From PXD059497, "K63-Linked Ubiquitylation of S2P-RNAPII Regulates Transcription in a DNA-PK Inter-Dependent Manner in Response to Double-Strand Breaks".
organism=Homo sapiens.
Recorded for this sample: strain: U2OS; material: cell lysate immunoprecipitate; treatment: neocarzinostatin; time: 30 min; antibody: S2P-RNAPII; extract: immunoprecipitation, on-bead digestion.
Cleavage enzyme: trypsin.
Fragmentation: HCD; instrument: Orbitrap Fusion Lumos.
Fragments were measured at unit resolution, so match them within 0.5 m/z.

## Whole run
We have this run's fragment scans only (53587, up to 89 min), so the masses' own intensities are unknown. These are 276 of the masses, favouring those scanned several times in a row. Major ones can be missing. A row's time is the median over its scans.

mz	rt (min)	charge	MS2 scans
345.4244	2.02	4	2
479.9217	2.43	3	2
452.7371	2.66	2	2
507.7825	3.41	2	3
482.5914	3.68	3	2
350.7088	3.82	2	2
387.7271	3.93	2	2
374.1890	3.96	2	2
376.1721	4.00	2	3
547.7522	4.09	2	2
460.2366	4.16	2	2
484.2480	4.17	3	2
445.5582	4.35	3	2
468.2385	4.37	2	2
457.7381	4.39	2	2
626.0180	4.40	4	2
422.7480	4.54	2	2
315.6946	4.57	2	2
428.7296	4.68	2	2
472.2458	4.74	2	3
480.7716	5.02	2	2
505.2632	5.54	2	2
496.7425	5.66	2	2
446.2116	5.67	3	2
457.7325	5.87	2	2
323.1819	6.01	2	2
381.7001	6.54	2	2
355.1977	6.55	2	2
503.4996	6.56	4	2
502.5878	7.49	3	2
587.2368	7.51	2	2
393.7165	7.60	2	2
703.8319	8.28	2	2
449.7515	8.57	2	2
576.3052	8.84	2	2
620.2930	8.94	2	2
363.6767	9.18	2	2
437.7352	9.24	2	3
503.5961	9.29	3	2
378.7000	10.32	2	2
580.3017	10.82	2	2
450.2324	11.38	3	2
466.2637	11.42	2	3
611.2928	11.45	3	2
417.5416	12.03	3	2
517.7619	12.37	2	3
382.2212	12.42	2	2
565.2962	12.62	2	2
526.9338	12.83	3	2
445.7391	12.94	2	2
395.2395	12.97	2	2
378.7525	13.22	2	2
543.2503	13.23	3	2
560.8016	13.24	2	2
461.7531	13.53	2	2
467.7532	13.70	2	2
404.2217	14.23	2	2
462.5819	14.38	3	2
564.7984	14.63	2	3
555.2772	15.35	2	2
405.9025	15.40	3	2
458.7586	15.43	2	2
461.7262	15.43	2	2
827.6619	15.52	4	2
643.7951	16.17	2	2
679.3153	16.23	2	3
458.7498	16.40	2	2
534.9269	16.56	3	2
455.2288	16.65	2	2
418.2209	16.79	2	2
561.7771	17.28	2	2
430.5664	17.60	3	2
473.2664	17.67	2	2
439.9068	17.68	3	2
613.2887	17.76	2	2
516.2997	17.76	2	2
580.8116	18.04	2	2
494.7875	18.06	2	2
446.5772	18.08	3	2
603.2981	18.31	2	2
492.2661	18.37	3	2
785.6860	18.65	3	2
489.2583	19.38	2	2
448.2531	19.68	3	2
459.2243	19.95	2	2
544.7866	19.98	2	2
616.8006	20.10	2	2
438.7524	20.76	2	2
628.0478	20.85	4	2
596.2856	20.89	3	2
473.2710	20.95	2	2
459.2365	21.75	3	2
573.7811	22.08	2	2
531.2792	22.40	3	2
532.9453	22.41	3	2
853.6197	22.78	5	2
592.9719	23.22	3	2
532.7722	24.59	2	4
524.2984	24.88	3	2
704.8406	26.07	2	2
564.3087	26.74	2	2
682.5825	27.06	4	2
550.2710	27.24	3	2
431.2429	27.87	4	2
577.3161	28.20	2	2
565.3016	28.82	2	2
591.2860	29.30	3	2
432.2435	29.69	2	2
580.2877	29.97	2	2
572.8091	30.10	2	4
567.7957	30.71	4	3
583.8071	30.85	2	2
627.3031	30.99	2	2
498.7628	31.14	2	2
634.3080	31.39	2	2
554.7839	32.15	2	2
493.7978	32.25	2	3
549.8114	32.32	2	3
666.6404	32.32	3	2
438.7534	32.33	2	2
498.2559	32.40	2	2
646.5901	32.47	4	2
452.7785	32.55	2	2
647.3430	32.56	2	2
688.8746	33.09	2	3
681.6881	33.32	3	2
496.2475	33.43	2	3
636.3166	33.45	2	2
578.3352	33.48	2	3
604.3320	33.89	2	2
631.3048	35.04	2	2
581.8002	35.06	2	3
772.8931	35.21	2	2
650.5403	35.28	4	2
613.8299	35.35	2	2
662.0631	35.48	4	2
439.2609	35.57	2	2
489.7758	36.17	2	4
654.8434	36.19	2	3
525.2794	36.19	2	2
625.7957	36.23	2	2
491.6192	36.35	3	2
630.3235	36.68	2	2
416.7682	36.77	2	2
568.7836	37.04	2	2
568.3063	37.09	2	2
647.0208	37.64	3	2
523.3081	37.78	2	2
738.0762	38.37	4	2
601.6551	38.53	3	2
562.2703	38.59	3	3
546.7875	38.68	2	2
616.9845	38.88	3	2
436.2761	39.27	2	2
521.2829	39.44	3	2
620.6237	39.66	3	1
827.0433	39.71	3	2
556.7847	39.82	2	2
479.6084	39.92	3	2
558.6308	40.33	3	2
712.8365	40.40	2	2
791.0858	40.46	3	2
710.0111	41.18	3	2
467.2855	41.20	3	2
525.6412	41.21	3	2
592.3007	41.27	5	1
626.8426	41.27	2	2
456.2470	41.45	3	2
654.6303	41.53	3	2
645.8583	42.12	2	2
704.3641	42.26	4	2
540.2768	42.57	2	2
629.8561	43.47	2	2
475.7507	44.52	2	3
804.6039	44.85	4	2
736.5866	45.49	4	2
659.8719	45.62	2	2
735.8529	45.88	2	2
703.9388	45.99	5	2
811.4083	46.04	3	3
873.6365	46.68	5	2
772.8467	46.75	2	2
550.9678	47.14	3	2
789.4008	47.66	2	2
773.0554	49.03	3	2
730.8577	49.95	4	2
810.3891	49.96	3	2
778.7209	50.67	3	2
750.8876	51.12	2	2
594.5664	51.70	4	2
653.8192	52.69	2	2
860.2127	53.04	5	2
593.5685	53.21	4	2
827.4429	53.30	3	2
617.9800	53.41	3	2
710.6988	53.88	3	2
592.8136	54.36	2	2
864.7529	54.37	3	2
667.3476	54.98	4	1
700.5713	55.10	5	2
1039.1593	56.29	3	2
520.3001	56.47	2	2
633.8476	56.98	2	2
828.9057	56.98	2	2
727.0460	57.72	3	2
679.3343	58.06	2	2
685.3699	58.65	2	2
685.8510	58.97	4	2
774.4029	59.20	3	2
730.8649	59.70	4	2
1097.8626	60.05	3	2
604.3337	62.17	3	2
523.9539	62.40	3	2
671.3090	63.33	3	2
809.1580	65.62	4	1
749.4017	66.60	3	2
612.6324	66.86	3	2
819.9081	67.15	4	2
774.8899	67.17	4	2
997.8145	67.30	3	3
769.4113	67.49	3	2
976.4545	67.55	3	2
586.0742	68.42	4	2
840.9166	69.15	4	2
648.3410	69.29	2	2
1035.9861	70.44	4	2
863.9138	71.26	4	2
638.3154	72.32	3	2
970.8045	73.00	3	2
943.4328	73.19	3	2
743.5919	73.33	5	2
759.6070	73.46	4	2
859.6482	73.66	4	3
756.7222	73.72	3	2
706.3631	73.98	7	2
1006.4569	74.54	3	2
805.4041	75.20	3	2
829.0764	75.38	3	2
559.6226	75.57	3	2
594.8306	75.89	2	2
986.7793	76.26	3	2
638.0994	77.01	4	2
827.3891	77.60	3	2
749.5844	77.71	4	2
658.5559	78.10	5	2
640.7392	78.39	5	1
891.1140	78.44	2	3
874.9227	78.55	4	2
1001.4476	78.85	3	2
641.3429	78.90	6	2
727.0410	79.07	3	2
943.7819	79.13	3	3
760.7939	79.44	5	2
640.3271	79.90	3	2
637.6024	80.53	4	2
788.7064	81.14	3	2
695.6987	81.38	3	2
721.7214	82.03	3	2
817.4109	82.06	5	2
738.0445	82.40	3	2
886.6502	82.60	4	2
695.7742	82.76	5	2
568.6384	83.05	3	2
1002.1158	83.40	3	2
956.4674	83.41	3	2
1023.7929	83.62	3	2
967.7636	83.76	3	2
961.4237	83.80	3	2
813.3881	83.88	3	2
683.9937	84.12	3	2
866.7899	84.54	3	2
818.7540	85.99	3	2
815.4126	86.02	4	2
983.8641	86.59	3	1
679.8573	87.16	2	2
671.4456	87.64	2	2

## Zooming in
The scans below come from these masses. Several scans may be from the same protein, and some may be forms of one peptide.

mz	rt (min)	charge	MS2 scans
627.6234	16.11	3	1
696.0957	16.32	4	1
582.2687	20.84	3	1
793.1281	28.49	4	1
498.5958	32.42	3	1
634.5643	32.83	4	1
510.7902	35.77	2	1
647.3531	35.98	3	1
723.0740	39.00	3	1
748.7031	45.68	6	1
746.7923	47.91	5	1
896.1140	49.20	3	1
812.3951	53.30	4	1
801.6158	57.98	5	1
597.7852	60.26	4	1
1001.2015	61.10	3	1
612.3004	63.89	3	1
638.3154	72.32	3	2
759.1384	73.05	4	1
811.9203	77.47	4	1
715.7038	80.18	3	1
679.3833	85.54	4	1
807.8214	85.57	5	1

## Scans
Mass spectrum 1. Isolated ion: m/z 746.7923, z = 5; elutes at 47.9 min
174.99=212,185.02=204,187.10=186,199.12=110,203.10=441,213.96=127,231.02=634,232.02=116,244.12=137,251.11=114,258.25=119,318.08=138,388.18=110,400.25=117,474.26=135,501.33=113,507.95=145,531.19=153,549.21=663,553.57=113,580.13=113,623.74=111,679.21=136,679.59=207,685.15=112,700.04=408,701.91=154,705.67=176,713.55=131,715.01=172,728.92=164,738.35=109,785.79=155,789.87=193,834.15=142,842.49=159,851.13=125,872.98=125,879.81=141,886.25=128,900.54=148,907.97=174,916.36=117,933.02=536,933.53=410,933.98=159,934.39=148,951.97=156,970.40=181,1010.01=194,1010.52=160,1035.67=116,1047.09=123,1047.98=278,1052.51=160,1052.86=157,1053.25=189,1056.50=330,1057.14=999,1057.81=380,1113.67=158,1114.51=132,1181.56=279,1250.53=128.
Top candidate: TESSGIETEPTVHHLPLSTEKVVQETVLVEERR (confidence 99%)
Protein: Band 4.1-like protein 3 (EPB41L3, Q9Y2J2)
Peak annotations: 231.02 (b2), 933.02 (y24³⁺), 203.10 (a2), 1056.50 (y18²⁺), 1181.56 (y20²⁺), 174.99 (y1), 679.59 (y11²⁺), 907.97 (y15²⁺), 728.92 (y12²⁺), 1052.86 (y27³⁺), 951.97 (y16²⁺), 900.54 (y7), 318.08 (b3), 1250.53 (y21²⁺), 916.36 (b9-H2O), 501.33 (y8²⁺), 685.15 (b13²⁺)

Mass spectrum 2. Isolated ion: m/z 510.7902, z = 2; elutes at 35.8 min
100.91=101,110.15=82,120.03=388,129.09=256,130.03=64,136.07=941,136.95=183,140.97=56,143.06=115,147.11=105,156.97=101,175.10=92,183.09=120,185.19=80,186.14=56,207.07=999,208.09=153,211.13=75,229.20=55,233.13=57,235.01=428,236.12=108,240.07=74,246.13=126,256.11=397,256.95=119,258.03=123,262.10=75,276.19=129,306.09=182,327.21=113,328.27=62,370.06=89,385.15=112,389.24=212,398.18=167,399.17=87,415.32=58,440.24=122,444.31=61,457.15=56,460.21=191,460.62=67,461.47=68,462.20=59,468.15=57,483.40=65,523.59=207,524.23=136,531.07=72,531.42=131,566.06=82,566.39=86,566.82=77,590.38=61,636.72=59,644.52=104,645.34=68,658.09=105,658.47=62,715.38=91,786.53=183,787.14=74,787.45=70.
Top candidate: AYAALAALEK (confidence 99%)
Protein: Interleukin enhancer-binding factor 3 (ILF3, Q12906)
Peak annotations: 207.07 (a2), 136.07 (imm. Y), 235.01 (b2), 129.09 (y1-H2O), 389.24 (y3), 460.21 (y4), 786.53 (y8), 306.09 (b3), 531.42 (y5), 276.19 (y2), 147.11 (y1), 644.52 (y6), 715.38 (y7)

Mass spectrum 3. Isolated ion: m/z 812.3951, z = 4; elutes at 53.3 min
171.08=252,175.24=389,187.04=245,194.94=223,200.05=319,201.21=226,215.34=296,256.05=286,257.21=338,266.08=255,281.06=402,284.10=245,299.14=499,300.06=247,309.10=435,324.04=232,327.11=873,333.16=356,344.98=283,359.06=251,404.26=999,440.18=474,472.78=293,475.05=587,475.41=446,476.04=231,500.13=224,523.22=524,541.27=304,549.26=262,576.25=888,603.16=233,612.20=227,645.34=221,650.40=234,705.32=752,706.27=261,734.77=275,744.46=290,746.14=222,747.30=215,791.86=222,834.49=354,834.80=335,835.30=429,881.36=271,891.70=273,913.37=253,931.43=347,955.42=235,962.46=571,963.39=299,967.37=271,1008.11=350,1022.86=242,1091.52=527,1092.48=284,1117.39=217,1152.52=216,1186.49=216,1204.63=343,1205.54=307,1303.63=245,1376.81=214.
Top candidate: EGSALTEGAKEEGGEEVAKAVLEQEETAAASR (confidence 99%)
Protein: Band 4.1-like protein 3 (EPB41L3, Q9Y2J2)
Peak annotations: 404.26 (y4), 576.25 (y6), 327.11 (b4-H2O), 705.32 (y7), 475.05 (y5), 962.46 (y9), 1091.52 (y10), 440.18 (b5-H2O), 175.24 (y1), 333.16 (y3), 834.49 (y8), 1204.63 (y11), 1205.54 (y11 isotope), 541.27 (b6-H2O), 963.39 (y9 isotope), 472.78 (b10²⁺), 256.05 (b3-H2O), 1092.48 (y10 isotope), 344.98 (b4 or b7²⁺), 706.27 (y7 isotope), 1303.63 (y12), 187.04 (b2), 1022.86 (y20²⁺), 603.16 (y11²⁺), 1152.52 (y22²⁺)

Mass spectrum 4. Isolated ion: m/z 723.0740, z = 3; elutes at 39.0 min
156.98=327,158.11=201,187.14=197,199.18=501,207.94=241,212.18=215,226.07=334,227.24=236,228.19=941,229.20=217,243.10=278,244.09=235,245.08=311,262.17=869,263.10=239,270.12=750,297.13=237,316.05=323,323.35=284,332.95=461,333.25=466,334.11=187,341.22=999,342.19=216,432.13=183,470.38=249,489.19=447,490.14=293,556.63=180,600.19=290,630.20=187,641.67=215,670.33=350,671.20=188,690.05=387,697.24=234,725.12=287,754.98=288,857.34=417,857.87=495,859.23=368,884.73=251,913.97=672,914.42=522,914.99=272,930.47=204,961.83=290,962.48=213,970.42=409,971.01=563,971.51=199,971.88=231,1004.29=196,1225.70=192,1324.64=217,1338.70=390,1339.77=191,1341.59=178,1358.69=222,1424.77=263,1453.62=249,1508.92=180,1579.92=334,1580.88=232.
Top candidate: VKLINELNEREVQLGVADK (confidence 99%)
Protein: RNA-binding motif protein, X-linked 2 (RBMX2, Q9Y388)
Peak annotations: 341.22 (b3), 228.19 (b2), 262.17 (y2), 913.97 (y16²⁺), 971.01 (y17²⁺), 857.87 (y15²⁺), 333.25 (y3), 489.19 (y5), 1338.70 (b11), 690.05 (y18³⁺), 670.33 (b11²⁺), 245.08 (y5²⁺ or y2-NH3), 323.35 (b3-H2O), 697.24 (b6), 1339.77 (b11 isotope), 432.13 (y4)

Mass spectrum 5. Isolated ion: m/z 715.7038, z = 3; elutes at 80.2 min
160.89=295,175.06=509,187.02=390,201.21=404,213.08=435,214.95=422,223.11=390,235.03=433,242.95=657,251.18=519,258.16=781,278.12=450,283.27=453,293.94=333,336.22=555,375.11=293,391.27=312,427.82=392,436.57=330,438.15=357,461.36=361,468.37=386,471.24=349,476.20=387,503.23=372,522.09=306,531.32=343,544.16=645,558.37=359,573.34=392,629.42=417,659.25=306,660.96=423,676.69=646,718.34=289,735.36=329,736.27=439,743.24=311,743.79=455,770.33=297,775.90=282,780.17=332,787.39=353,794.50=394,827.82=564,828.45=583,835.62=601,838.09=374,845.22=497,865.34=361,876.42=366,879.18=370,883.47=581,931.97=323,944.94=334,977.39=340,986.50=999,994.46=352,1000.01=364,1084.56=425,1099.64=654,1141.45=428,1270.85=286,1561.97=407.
Top candidate: KEAYLEMEFKEAITAIMK (confidence 85%)
Protein: Zinc finger protein 638 (ZNF638, Q14966)
Peak annotations: 258.16 (b2), 827.82 (y14²⁺), 278.12 (y2), 1141.45 (b9), 427.82 (y11³⁺), 503.23 (y9²⁺), 876.42 (y8), 1000.01 (b17²⁺), 865.34 (b7), 994.46 (b8), 944.94 (y16²⁺), 735.36 (b12²⁺), 391.27 (y3)

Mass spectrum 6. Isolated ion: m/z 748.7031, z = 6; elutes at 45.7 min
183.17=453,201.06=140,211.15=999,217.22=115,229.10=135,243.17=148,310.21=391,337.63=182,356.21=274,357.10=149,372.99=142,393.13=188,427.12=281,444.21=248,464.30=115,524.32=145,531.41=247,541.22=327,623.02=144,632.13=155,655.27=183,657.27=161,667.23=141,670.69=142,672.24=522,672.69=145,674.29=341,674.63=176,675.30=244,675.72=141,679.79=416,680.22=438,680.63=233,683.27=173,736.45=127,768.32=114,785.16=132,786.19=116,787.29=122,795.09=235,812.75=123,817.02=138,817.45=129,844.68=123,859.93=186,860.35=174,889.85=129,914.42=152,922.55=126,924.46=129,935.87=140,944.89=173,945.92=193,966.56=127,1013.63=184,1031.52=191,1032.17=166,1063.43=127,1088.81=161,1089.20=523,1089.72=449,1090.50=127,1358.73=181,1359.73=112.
Top candidate: QEDAPMIEPLVPEEKMETKTESSGIETEPTVHHLPLSTEK (confidence 90%)
Protein: a variant or close relative of Band 4.1-like protein 3 (EPB41L3, Q9Y2J2)
Peak annotations: 1089.20 (y29³⁺), 672.24 (b6), 680.22 (y12²⁺), 674.29 (y6), 541.22 (b5), 427.12 (b4-NH3), 444.21 (b4), 531.41 (y9²⁺), 795.09 (y14²⁺), 1031.52 (y19²⁺), 1013.63 (y27³⁺), 655.27 (b6-NH3), 1358.73 (y12), 914.42 (b8), 372.99 (b3), 924.46 (y8), 464.30 (y4), 768.32 (b7-NH3), 1359.73 (y12 isotope)

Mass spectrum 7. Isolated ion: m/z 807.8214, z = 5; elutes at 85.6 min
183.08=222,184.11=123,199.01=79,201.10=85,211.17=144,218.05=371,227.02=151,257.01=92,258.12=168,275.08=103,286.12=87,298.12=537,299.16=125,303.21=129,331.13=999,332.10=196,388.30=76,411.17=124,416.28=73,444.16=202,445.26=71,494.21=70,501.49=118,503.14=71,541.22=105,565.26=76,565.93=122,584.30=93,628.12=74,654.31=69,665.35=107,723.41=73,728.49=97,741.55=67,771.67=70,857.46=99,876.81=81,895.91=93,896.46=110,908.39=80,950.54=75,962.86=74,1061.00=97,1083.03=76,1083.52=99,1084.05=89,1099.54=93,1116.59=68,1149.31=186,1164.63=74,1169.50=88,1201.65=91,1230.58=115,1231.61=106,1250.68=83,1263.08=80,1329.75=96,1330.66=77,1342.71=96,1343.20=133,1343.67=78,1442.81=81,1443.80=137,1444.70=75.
Top candidate: C(+57.02)GLLPISPEALSLGEVAYHDYHGILVDEEEKVLIQK (confidence 99%)
Protein: Alpha-adducin (ADD1, P35611)
Peak annotations: 331.13 (b3), 218.05 (b2), 444.16 (b4), 258.12 (y2-NH3), 1230.58 (y10), 665.35 (y11²⁺), 1231.61 (y10 isotope), 541.22 (b5), 275.08 (y2), 1083.52 (y18²⁺), 857.46 (y7), 728.49 (y6), 1329.75 (y11), 1342.71 (y23²⁺), 257.01 (y2-H2O), 1442.81 (y12 or y25²⁺), 1330.66 (y11 isotope), 388.30 (y3), 1164.63 (y19²⁺), 723.41 (b7-H2O), 445.26 (b4 isotope), 494.21 (y8²⁺), 654.31 (b6)

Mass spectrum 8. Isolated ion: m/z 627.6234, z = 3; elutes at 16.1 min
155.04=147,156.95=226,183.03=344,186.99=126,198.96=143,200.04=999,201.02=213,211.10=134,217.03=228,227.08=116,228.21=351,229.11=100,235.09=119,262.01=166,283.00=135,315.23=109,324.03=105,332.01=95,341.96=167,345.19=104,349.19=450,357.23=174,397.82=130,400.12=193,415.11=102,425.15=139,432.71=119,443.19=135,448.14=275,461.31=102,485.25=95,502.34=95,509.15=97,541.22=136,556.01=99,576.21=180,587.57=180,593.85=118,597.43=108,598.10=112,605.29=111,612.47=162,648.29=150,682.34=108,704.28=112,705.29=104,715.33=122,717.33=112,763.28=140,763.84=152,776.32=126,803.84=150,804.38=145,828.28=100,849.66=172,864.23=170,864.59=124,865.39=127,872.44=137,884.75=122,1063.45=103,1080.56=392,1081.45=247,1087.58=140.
Top candidate: NLEDDTLSEC(+57.02)KQVSDK (confidence 99%)
Protein: Zinc finger protein 638 (ZNF638, Q14966)
Peak annotations: 200.04 (a2), 349.19 (y3), 1080.56 (y9), 228.21 (b2), 448.14 (y4), 1081.45 (y9 isotope), 576.21 (y5), 357.23 (b3), 262.01 (y2), 211.10 (b2-NH3), 864.59 (y7), 717.33 (b12²⁺), 704.28 (y6), 597.43 (y10²⁺), 509.15 (b9²⁺ or y13³⁺)

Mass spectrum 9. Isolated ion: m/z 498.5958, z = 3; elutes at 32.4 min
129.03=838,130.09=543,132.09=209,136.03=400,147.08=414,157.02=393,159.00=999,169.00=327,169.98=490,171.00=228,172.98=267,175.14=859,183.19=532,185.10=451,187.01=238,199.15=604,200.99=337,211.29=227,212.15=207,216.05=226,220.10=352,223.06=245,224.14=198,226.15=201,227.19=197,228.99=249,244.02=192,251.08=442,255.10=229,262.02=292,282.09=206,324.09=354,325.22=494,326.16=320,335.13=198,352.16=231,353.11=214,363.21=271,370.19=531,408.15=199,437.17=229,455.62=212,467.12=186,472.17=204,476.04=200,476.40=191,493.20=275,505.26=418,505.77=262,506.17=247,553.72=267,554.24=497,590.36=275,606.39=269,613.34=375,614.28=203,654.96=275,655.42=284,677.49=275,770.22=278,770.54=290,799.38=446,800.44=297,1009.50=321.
Top candidate: QGTTPPIWHLTDK (confidence 99%)
Protein: Double-stranded RNA-specific adenosine deaminase (ADAR, P55265)
Peak annotations: 159.00 (imm. W), 129.03 (y1-H2O), 554.24 (y9²⁺), 799.38 (y6), 505.26 (y8²⁺), 147.08 (y1), 613.34 (y5), 1009.50 (y8), 800.44 (y6 isotope), 262.02 (y2), 654.96 (y11²⁺), 363.21 (y3), 437.17 (y11³⁺), 476.04 (y4), 244.02 (y2-H2O), 467.12 (b5-H2O)

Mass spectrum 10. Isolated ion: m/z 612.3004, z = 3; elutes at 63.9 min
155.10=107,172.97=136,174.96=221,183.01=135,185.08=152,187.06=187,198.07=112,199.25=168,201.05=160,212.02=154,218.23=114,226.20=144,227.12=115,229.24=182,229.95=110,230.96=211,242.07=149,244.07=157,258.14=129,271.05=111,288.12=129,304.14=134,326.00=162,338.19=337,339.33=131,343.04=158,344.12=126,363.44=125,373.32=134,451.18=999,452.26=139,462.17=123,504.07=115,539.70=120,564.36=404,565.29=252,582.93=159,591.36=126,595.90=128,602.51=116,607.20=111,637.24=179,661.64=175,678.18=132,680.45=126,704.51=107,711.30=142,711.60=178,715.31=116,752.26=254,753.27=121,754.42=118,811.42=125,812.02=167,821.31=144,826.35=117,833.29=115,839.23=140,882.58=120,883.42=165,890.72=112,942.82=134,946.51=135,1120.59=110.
Top candidate: GREFFDSNGNFLYRI (confidence 99%)
Protein: Neugrin (NGRN, Q9NPE2)
Peak annotations: 451.18 (y3), 564.36 (y4), 752.26 (b6), 637.24 (b5), 343.04 (b3), 821.31 (b7-H2O), 226.20 (y3²⁺), 711.30 (y5), 839.23 (b7), 452.26 (y3 isotope), 288.12 (y2), 811.42 (y13²⁺), 462.17 (a4), 753.27 (b6 isotope)

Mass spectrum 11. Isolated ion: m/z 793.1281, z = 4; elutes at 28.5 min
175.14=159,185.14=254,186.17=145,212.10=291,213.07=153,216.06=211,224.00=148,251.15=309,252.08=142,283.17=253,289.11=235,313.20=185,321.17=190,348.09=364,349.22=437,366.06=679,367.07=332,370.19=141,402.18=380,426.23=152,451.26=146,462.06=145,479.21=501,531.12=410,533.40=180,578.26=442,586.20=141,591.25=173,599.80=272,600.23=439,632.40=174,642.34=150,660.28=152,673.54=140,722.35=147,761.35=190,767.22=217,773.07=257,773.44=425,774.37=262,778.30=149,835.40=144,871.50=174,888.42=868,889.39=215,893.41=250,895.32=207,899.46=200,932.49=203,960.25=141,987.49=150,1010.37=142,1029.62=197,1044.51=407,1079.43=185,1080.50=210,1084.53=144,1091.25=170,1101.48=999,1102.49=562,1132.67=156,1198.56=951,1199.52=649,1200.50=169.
Top candidate: NNHIVAEDPSKGFGKDDFPGGVDNQELNR (confidence 99%)
Protein: Chromodomain-helicase-DNA-binding protein 7 (CHD7, Q9P2D1)
Peak annotations: 1101.48 (y10), 1198.56 (y11), 888.42 (y7), 366.06 (b3), 1199.52 (y11 isotope), 1102.49 (y10 isotope), 479.21 (b4), 578.26 (b5), 773.44 (y6), 531.12 (y4), 1044.51 (y9), 402.18 (y3), 348.09 (b3-H2O), 599.80 (y11²⁺), 774.37 (y6 isotope), 893.41 (b8), 289.11 (y2), 889.39 (y7 isotope), 761.35 (b7-NH3 or b22³⁺), 175.14 (y1), 1132.67 (b22-H2O²⁺), 987.49 (y8), 778.30 (b7), 673.54 (y12²⁺)

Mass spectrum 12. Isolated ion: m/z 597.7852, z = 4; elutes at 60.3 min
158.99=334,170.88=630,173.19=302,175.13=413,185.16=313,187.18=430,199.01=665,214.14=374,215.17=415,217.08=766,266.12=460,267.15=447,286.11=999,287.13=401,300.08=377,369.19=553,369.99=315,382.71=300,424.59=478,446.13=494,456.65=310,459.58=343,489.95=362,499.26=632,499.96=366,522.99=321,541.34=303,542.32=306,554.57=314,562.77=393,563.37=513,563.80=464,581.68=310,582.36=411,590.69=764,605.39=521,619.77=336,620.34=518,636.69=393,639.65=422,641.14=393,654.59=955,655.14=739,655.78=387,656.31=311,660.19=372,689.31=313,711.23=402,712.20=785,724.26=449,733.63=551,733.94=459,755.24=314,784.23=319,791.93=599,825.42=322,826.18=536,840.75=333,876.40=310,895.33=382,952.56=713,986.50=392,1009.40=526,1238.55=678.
Top candidate: KHGAEHYWDLALSESVLESTD at M+1 (confidence 90%)
Protein: U4/U6 small nuclear ribonucleoprotein Prp3 (PRPF3, O43395)
Peak annotations: 655.14 (b11²⁺), 1009.40 (b8), 266.12 (b2), 711.23 (b12²⁺), 562.77 (b9²⁺), 660.19 (b6), 619.77 (b10²⁺), 158.99 (imm. W), 755.24 (b13²⁺)

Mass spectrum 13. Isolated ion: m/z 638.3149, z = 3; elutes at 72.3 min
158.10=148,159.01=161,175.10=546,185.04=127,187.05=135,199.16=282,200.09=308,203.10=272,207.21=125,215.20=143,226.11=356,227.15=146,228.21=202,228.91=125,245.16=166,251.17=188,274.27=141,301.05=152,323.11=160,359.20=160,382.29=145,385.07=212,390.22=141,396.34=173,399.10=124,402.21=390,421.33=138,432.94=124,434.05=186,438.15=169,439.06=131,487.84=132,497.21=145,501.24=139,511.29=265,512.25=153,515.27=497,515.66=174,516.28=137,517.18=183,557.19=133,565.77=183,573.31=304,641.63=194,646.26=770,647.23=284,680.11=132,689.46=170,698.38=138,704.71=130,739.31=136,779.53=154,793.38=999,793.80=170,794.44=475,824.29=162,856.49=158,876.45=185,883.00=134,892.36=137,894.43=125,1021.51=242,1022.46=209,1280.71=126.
Top candidate: TPDKMGFDEVFMINLR (confidence 99%)
Protein: Procollagen galactosyltransferase 1 (COLGALT1, Q8NBJ5)
Peak annotations: 793.38 (y6), 646.26 (y5), 175.10 (y1), 515.27 (y4), 402.21 (y3), 573.31 (b5), 647.23 (y5 isotope), 199.16 (b2), 511.29 (y8²⁺ or b9²⁺), 1021.51 (y8), 158.10 (y1-NH3), 892.36 (b8)

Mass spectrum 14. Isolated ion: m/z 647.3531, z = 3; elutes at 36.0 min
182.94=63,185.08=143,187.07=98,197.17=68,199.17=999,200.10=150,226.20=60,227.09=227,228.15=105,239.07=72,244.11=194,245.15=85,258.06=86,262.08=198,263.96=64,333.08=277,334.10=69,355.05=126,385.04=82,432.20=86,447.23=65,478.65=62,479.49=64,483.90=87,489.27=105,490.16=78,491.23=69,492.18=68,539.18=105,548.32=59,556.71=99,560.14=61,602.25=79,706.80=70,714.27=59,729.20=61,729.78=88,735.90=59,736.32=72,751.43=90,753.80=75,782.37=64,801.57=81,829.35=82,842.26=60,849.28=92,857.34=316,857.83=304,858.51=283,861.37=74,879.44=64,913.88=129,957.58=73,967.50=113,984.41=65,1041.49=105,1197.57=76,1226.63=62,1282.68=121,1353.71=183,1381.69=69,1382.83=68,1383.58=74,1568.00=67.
Relative to scan 4, the neutral mass is about 227.16 Da lighter. Shared peaks include scan 4's y2, y3, y4, y5 and y16²⁺. Moved by the same mass, divided by the ion's charge: that scan's b11²⁺ to 556.71 (b9²⁺ here), y17²⁺ to 857.34 (y15²⁺ here).
Top candidate: LINELNEREVQLGVADK (confidence 99%)
Protein: RNA-binding motif protein, X-linked 2 (RBMX2, Q9Y388)
Peak annotations: 199.17 (a2), 857.34 (y15²⁺), 333.08 (y3), 227.09 (b2), 262.08 (y2), 244.11 (y2-H2O), 913.88 (y16²⁺), 489.27 (y5), 556.71 (b9²⁺), 432.20 (y4), 829.35 (y8), 602.25 (y6), 1226.63 (y11-NH3), 735.90 (y13²⁺)

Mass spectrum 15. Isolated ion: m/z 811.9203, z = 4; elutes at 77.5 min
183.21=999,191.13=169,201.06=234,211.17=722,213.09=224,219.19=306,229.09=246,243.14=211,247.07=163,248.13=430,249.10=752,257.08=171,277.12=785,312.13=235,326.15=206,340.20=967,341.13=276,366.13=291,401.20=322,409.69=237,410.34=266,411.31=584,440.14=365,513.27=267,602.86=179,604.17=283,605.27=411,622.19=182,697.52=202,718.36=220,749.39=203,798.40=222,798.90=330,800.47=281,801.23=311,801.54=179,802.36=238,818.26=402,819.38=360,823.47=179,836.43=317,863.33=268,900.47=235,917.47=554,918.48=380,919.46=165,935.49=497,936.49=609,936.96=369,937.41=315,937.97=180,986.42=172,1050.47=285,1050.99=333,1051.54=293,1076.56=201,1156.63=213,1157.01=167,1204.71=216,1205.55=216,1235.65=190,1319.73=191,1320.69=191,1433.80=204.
Top candidate: QQLHDITVPLEVFEYIDQGRNPQLYTK (confidence 99%)
Protein: Mediator of RNA polymerase II transcription subunit 10 (MED10, Q9BTT4)
Peak annotations: 936.49 (y15²⁺), 411.31 (y3), 917.47 (b8-H2O), 935.49 (b8), 248.13 (y2), 918.48 (b8-H2O isotope), 1050.99 (y17²⁺), 798.90 (y13²⁺), 836.43 (b7), 604.17 (b5-H2O), 863.33 (y7 or y14²⁺), 229.09 (a2), 312.13 (b5²⁺), 718.36 (b6-NH3), 1204.71 (y10), 1205.55 (y20²⁺), 749.39 (y6), 1076.56 (y9), 1320.69 (y11 isotope), 1319.73 (y11), 622.19 (b5), 602.86 (y10²⁺), 986.42 (y16²⁺), 257.08 (b2)

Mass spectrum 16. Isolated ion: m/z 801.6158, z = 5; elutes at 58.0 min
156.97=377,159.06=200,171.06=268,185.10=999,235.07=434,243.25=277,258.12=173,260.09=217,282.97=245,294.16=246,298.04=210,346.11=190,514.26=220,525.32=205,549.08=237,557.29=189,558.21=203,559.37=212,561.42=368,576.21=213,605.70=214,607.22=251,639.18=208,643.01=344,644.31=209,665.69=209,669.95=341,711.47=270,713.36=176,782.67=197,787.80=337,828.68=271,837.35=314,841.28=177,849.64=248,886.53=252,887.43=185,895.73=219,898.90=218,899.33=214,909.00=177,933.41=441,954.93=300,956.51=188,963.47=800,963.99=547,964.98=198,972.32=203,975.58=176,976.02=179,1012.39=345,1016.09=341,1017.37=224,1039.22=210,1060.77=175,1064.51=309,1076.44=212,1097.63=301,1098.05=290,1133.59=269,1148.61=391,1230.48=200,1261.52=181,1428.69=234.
Top candidate: none found

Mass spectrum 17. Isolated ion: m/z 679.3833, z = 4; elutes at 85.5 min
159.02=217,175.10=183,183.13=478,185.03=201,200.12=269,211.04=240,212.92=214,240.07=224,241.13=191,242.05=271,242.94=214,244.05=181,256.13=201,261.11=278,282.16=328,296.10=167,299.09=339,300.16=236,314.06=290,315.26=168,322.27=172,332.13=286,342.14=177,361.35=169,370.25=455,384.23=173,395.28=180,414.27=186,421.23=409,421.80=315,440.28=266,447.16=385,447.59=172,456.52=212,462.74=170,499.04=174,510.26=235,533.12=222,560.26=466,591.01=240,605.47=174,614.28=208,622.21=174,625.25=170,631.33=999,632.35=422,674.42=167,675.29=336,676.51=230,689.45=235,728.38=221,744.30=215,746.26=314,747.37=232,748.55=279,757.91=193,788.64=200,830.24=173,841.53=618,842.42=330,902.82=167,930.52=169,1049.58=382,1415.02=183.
Top candidate: VAKAYAALAALEKLFPDTPLALDANK (confidence 99%)
Protein: Interleukin enhancer-binding factor 3 (ILF3, Q12906)
Peak annotations: 631.33 (y6), 841.53 (y8), 560.26 (y5), 370.25 (b4), 632.35 (y6 isotope), 421.23 (y8²⁺), 447.16 (y4), 299.09 (b3), 842.42 (y8 isotope), 282.16 (b3-NH3), 314.06 (y3-H2O), 332.13 (y3), 261.11 (y2), 533.12 (b5), 728.38 (y21³⁺), 744.30 (y7), 614.28 (y6-NH3), 930.52 (b10)

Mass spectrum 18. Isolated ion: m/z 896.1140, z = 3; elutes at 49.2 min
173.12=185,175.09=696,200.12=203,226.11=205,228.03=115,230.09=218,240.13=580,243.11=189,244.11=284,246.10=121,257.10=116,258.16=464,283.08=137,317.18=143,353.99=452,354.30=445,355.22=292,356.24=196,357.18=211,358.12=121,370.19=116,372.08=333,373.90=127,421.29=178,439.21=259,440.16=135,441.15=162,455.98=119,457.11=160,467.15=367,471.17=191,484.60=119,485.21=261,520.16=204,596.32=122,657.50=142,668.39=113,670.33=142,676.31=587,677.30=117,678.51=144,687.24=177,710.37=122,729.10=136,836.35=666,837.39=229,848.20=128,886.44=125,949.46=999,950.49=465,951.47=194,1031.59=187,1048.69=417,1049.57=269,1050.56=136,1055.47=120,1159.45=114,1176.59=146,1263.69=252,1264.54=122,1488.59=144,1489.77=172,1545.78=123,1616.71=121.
Top candidate: EQNLQDIKTAGPQSQVLC(+57.02)GVVMDR (confidence 99%)
Protein: Alpha-adducin (ADD1, P35611)
Peak annotations: 949.46 (y8), 175.09 (y1), 836.35 (y7), 676.31 (y6), 240.13 (b2-H2O), 950.49 (y8 isotope), 258.16 (b2), 1048.69 (y9), 467.15 (b4-H2O), 372.08 (b3), 1049.57 (y9 isotope), 485.21 (b4), 1263.69 (y11), 837.39 (y7 isotope), 230.09 (a2), 520.16 (y4), 243.11 (b4²⁺), 421.29 (y3 or b7²⁺), 1176.59 (y10), 1488.59 (y13), 1545.78 (y14), 596.32 (b5-NH3), 710.37 (b6-H2O), 1264.54 (y11 isotope), 1616.71 (y15), 677.30 (y6 isotope), 1159.45 (y10-NH3)

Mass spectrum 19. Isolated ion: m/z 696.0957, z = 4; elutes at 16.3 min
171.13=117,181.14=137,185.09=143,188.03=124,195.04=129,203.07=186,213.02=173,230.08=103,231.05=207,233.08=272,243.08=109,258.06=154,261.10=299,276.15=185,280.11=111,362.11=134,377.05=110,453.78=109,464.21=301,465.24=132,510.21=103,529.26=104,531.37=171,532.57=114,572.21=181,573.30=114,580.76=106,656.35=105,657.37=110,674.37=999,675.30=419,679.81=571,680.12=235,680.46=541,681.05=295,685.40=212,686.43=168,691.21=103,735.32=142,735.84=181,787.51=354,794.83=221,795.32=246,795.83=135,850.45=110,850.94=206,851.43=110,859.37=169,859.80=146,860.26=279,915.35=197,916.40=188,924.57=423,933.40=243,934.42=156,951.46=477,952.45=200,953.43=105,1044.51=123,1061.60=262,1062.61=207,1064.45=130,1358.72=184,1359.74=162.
Compared with scan 6, this peptide measures about 1705.82 Da lighter. Shared peaks include that scan's y4, y6, y8, y9²⁺, y12, y12²⁺ and y14²⁺.
Top candidate: METKTESSGIETEPTVHHLPLSTEK (confidence 99%)
Protein: Band 4.1-like protein 3 (EPB41L3, Q9Y2J2)
Peak annotations: 674.37 (y6), 679.81 (y12²⁺), 951.46 (b9), 924.57 (y8), 675.30 (y6 isotope), 787.51 (y7), 464.21 (y4), 261.10 (b2), 233.08 (a2), 1061.60 (y9), 933.40 (b9-H2O), 794.83 (y14²⁺), 1062.61 (y9 isotope), 952.45 (b9 isotope), 276.15 (y2), 1358.72 (y12), 531.37 (y9²⁺), 859.37 (y15²⁺), 1359.74 (y12 isotope), 362.11 (b3), 1064.45 (b10), 657.37 (y6-NH3), 243.08 (b2-H2O), 656.35 (y6-H2O)

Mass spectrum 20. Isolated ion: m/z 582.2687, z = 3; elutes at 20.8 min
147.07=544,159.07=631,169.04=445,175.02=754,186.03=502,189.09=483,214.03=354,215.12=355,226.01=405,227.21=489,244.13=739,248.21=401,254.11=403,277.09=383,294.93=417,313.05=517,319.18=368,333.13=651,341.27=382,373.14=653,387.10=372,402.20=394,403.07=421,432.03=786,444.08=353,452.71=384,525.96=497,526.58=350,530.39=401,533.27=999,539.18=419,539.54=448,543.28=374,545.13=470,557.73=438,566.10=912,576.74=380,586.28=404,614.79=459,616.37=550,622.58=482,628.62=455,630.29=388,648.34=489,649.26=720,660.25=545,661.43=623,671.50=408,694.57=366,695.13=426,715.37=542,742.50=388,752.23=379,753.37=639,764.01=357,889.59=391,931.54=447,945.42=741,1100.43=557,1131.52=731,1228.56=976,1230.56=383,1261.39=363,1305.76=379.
Top candidate: IKDC(+57.02)PWYDRGFC(+57.02)K (confidence 95%)
Protein: Cleavage and polyadenylation specificity factor subunit 4 (CPSF4, O95639)
Peak annotations: 1228.56 (y9), 945.42 (y7), 1131.52 (y8), 159.07 (imm. W), 147.07 (y1), 614.79 (y9²⁺), 695.13 (y10²⁺), 752.23 (y11²⁺)

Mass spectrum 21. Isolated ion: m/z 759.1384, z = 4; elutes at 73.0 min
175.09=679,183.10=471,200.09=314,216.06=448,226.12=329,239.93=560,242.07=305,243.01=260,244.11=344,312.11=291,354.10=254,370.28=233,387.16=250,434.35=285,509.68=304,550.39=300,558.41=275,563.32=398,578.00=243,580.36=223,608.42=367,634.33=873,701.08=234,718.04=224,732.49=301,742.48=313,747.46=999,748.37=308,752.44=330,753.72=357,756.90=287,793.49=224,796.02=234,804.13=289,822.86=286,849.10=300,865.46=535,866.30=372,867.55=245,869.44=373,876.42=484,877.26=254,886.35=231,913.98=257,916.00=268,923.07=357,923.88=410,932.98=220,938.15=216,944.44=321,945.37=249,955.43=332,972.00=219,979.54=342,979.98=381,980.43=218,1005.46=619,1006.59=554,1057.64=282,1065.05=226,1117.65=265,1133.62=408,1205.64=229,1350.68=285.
Top candidate: LIPGPLSPVARGGSNGGSNVGMEDGERPR(+0.98)R (confidence 20%); LIPGPLSPVARGGSNGGSNVGMEDGER(+0.98)PRR (confidence 10%); LIPGPLSPVARGGSN(+0.98)GGSNVGMEDGERPRR (confidence 5%); AGGPLGLSIVGGSDHSSHPFGVQEPGVFISK (confidence 5%)
Protein: Protein PRRC2A (PRRC2A, P48634), if the peptide is right
Peak annotations for the leading candidate: 175.09 (y1), 869.44 (b27³⁺ or y7-NH3), 608.42 (b13²⁺), 753.72 (y22³⁺), 752.44 (y13²⁺), 944.44 (b21²⁺), 756.90 (b17-H2O²⁺), 916.00 (b20²⁺), 578.00 (y16³⁺), 886.35 (y7)

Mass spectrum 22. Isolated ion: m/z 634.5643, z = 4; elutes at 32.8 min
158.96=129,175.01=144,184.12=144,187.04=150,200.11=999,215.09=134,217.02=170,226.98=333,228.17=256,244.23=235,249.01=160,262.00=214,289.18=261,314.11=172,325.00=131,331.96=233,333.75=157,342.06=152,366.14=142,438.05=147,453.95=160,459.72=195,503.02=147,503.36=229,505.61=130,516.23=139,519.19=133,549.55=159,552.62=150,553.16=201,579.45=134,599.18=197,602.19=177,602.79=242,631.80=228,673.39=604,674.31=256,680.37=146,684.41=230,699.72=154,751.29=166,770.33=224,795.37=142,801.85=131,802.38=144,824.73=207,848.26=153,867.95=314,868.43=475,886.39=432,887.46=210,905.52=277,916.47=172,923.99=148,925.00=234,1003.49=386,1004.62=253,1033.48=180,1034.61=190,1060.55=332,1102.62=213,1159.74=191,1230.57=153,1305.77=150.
Against scan 8, the neutral mass is about 654.38 Da heavier. Shifted by that mass: scan 8's y2 to 916.47 (y8 here), y3 to 1003.49 (y9 here), y4 to 1102.62 (y10 here), y5 to 1230.57 (y11 here).
Top candidate: NLEDDTLSEC(+57.02)KQVSDKAVSLQR (confidence 99%)
Protein: Zinc finger protein 638 (ZNF638, Q14966)
Peak annotations: 200.11 (a2), 673.39 (y6), 1003.49 (y9), 1060.55 (b19²⁺), 867.95 (y15²⁺ or b15²⁺), 674.31 (y6 isotope), 1004.62 (y9 isotope), 503.36 (y4), 770.33 (y20³⁺), 1102.62 (y10), 824.73 (y14²⁺), 916.47 (y8), 453.95 (y12³⁺), 1230.57 (y11), 680.37 (y12²⁺), 175.01 (y1)

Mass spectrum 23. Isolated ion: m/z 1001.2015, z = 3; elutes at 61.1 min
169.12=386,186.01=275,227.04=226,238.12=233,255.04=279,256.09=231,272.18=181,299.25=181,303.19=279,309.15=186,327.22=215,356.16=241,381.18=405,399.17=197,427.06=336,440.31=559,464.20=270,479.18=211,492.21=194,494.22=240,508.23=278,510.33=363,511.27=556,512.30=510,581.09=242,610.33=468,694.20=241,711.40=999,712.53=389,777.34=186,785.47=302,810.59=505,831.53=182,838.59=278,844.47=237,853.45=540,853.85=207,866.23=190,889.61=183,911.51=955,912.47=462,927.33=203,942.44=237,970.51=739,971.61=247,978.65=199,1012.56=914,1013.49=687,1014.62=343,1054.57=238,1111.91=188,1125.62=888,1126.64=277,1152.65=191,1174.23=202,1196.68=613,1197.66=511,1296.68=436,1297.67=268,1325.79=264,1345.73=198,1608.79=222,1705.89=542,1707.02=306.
Top candidate: GSEGKPSLTLPASAPGPEEALTTVTVAPAPR (confidence 90%)
Protein: Protein PRRC2A (PRRC2A, P48634)
Peak annotations: 711.40 (y7), 911.51 (y9), 1012.56 (y10), 1125.62 (y11), 970.51 (b10), 1013.49 (y10 isotope), 1196.68 (y12), 440.31 (y4), 511.27 (y5), 1705.89 (y17), 853.45 (y17²⁺), 1197.66 (y12 isotope), 810.59 (y8), 610.33 (y6), 912.47 (y9 isotope), 1296.68 (b14), 712.53 (y7 isotope), 1707.02 (y17 isotope), 255.04 (y2-NH3), 303.19 (a4), 1126.64 (y11 isotope), 1297.67 (b14 isotope), 1325.79 (y13), 971.61 (b10 isotope), 356.16 (y7²⁺), 494.22 (y5-NH3), 844.47 (y17-H2O²⁺), 1608.79 (y16), 272.18 (y2)

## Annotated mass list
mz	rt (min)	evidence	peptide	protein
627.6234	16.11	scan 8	NLEDDTLSEC(+57.02)KQVSDK	ZNF638
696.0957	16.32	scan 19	METKTESSGIETEPTVHHLPLSTEK	EPB41L3
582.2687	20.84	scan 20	IKDC(+57.02)PWYDRGFC(+57.02)K	CPSF4
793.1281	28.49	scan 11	NNHIVAEDPSKGFGKDDFPGGVDNQELNR	CHD7
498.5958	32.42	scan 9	QGTTPPIWHLTDK	ADAR
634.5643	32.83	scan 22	NLEDDTLSEC(+57.02)KQVSDKAVSLQR	ZNF638
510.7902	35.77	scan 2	AYAALAALEK	ILF3
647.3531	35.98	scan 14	LINELNEREVQLGVADK	RBMX2
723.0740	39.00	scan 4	VKLINELNEREVQLGVADK	RBMX2
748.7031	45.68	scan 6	QEDAPMIEPLVPEEKMETKTESSGIETEPTVHHLPLSTEK	a variant or close relative of EPB41L3
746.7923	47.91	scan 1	TESSGIETEPTVHHLPLSTEKVVQETVLVEERR	EPB41L3
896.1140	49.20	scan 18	EQNLQDIKTAGPQSQVLC(+57.02)GVVMDR	ADD1
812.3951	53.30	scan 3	EGSALTEGAKEEGGEEVAKAVLEQEETAAASR	EPB41L3
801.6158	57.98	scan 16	unknown	-
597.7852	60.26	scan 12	KHGAEHYWDLALSESVLESTD at M+1	PRPF3
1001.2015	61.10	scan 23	GSEGKPSLTLPASAPGPEEALTTVTVAPAPR	PRRC2A
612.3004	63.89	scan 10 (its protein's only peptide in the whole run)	GREFFDSNGNFLYRI	NGRN (rests on one peptide)
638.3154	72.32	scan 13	TPDKMGFDEVFMINLR	COLGALT1
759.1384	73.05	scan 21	LIPGPLSPVARGGSNGGSNVGMEDGERPR(+0.98)R (only a guess)	PRRC2A, if the peptide is right
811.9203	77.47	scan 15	QQLHDITVPLEVFEYIDQGRNPQLYTK	MED10
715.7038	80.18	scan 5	KEAYLEMEFKEAITAIMK	ZNF638
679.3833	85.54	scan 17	VAKAYAALAALEKLFPDTPLALDANK	ILF3
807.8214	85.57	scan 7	C(+57.02)GLLPISPEALSLGEVAYHDYHGILVDEEEKVLIQK	ADD1

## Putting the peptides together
- Scans 1, 3, 6 and 19: 4 peptides of Band 4.1-like protein 3 (EPB41L3, Q9Y2J2) or of its close relatives.
- Scans 2 and 17: 2 peptides of Interleukin enhancer-binding factor 3 (ILF3, Q12906). These scans cover residues 575-600 of its 894 residues.
- Scans 4 and 14: 2 peptides of RNA-binding motif protein, X-linked 2 (RBMX2, Q9Y388). These scans cover residues 7-25 of its 322 residues.
- Scans 5, 8 and 22: 3 peptides of Zinc finger protein 638 (ZNF638, Q14966). These scans cover residues 643-664 and 713-730 of its 1978 residues.
- Scans 7 and 18: 2 peptides of Alpha-adducin (ADD1, P35611). These scans cover residues 253-288 and 508-531 of its 737 residues.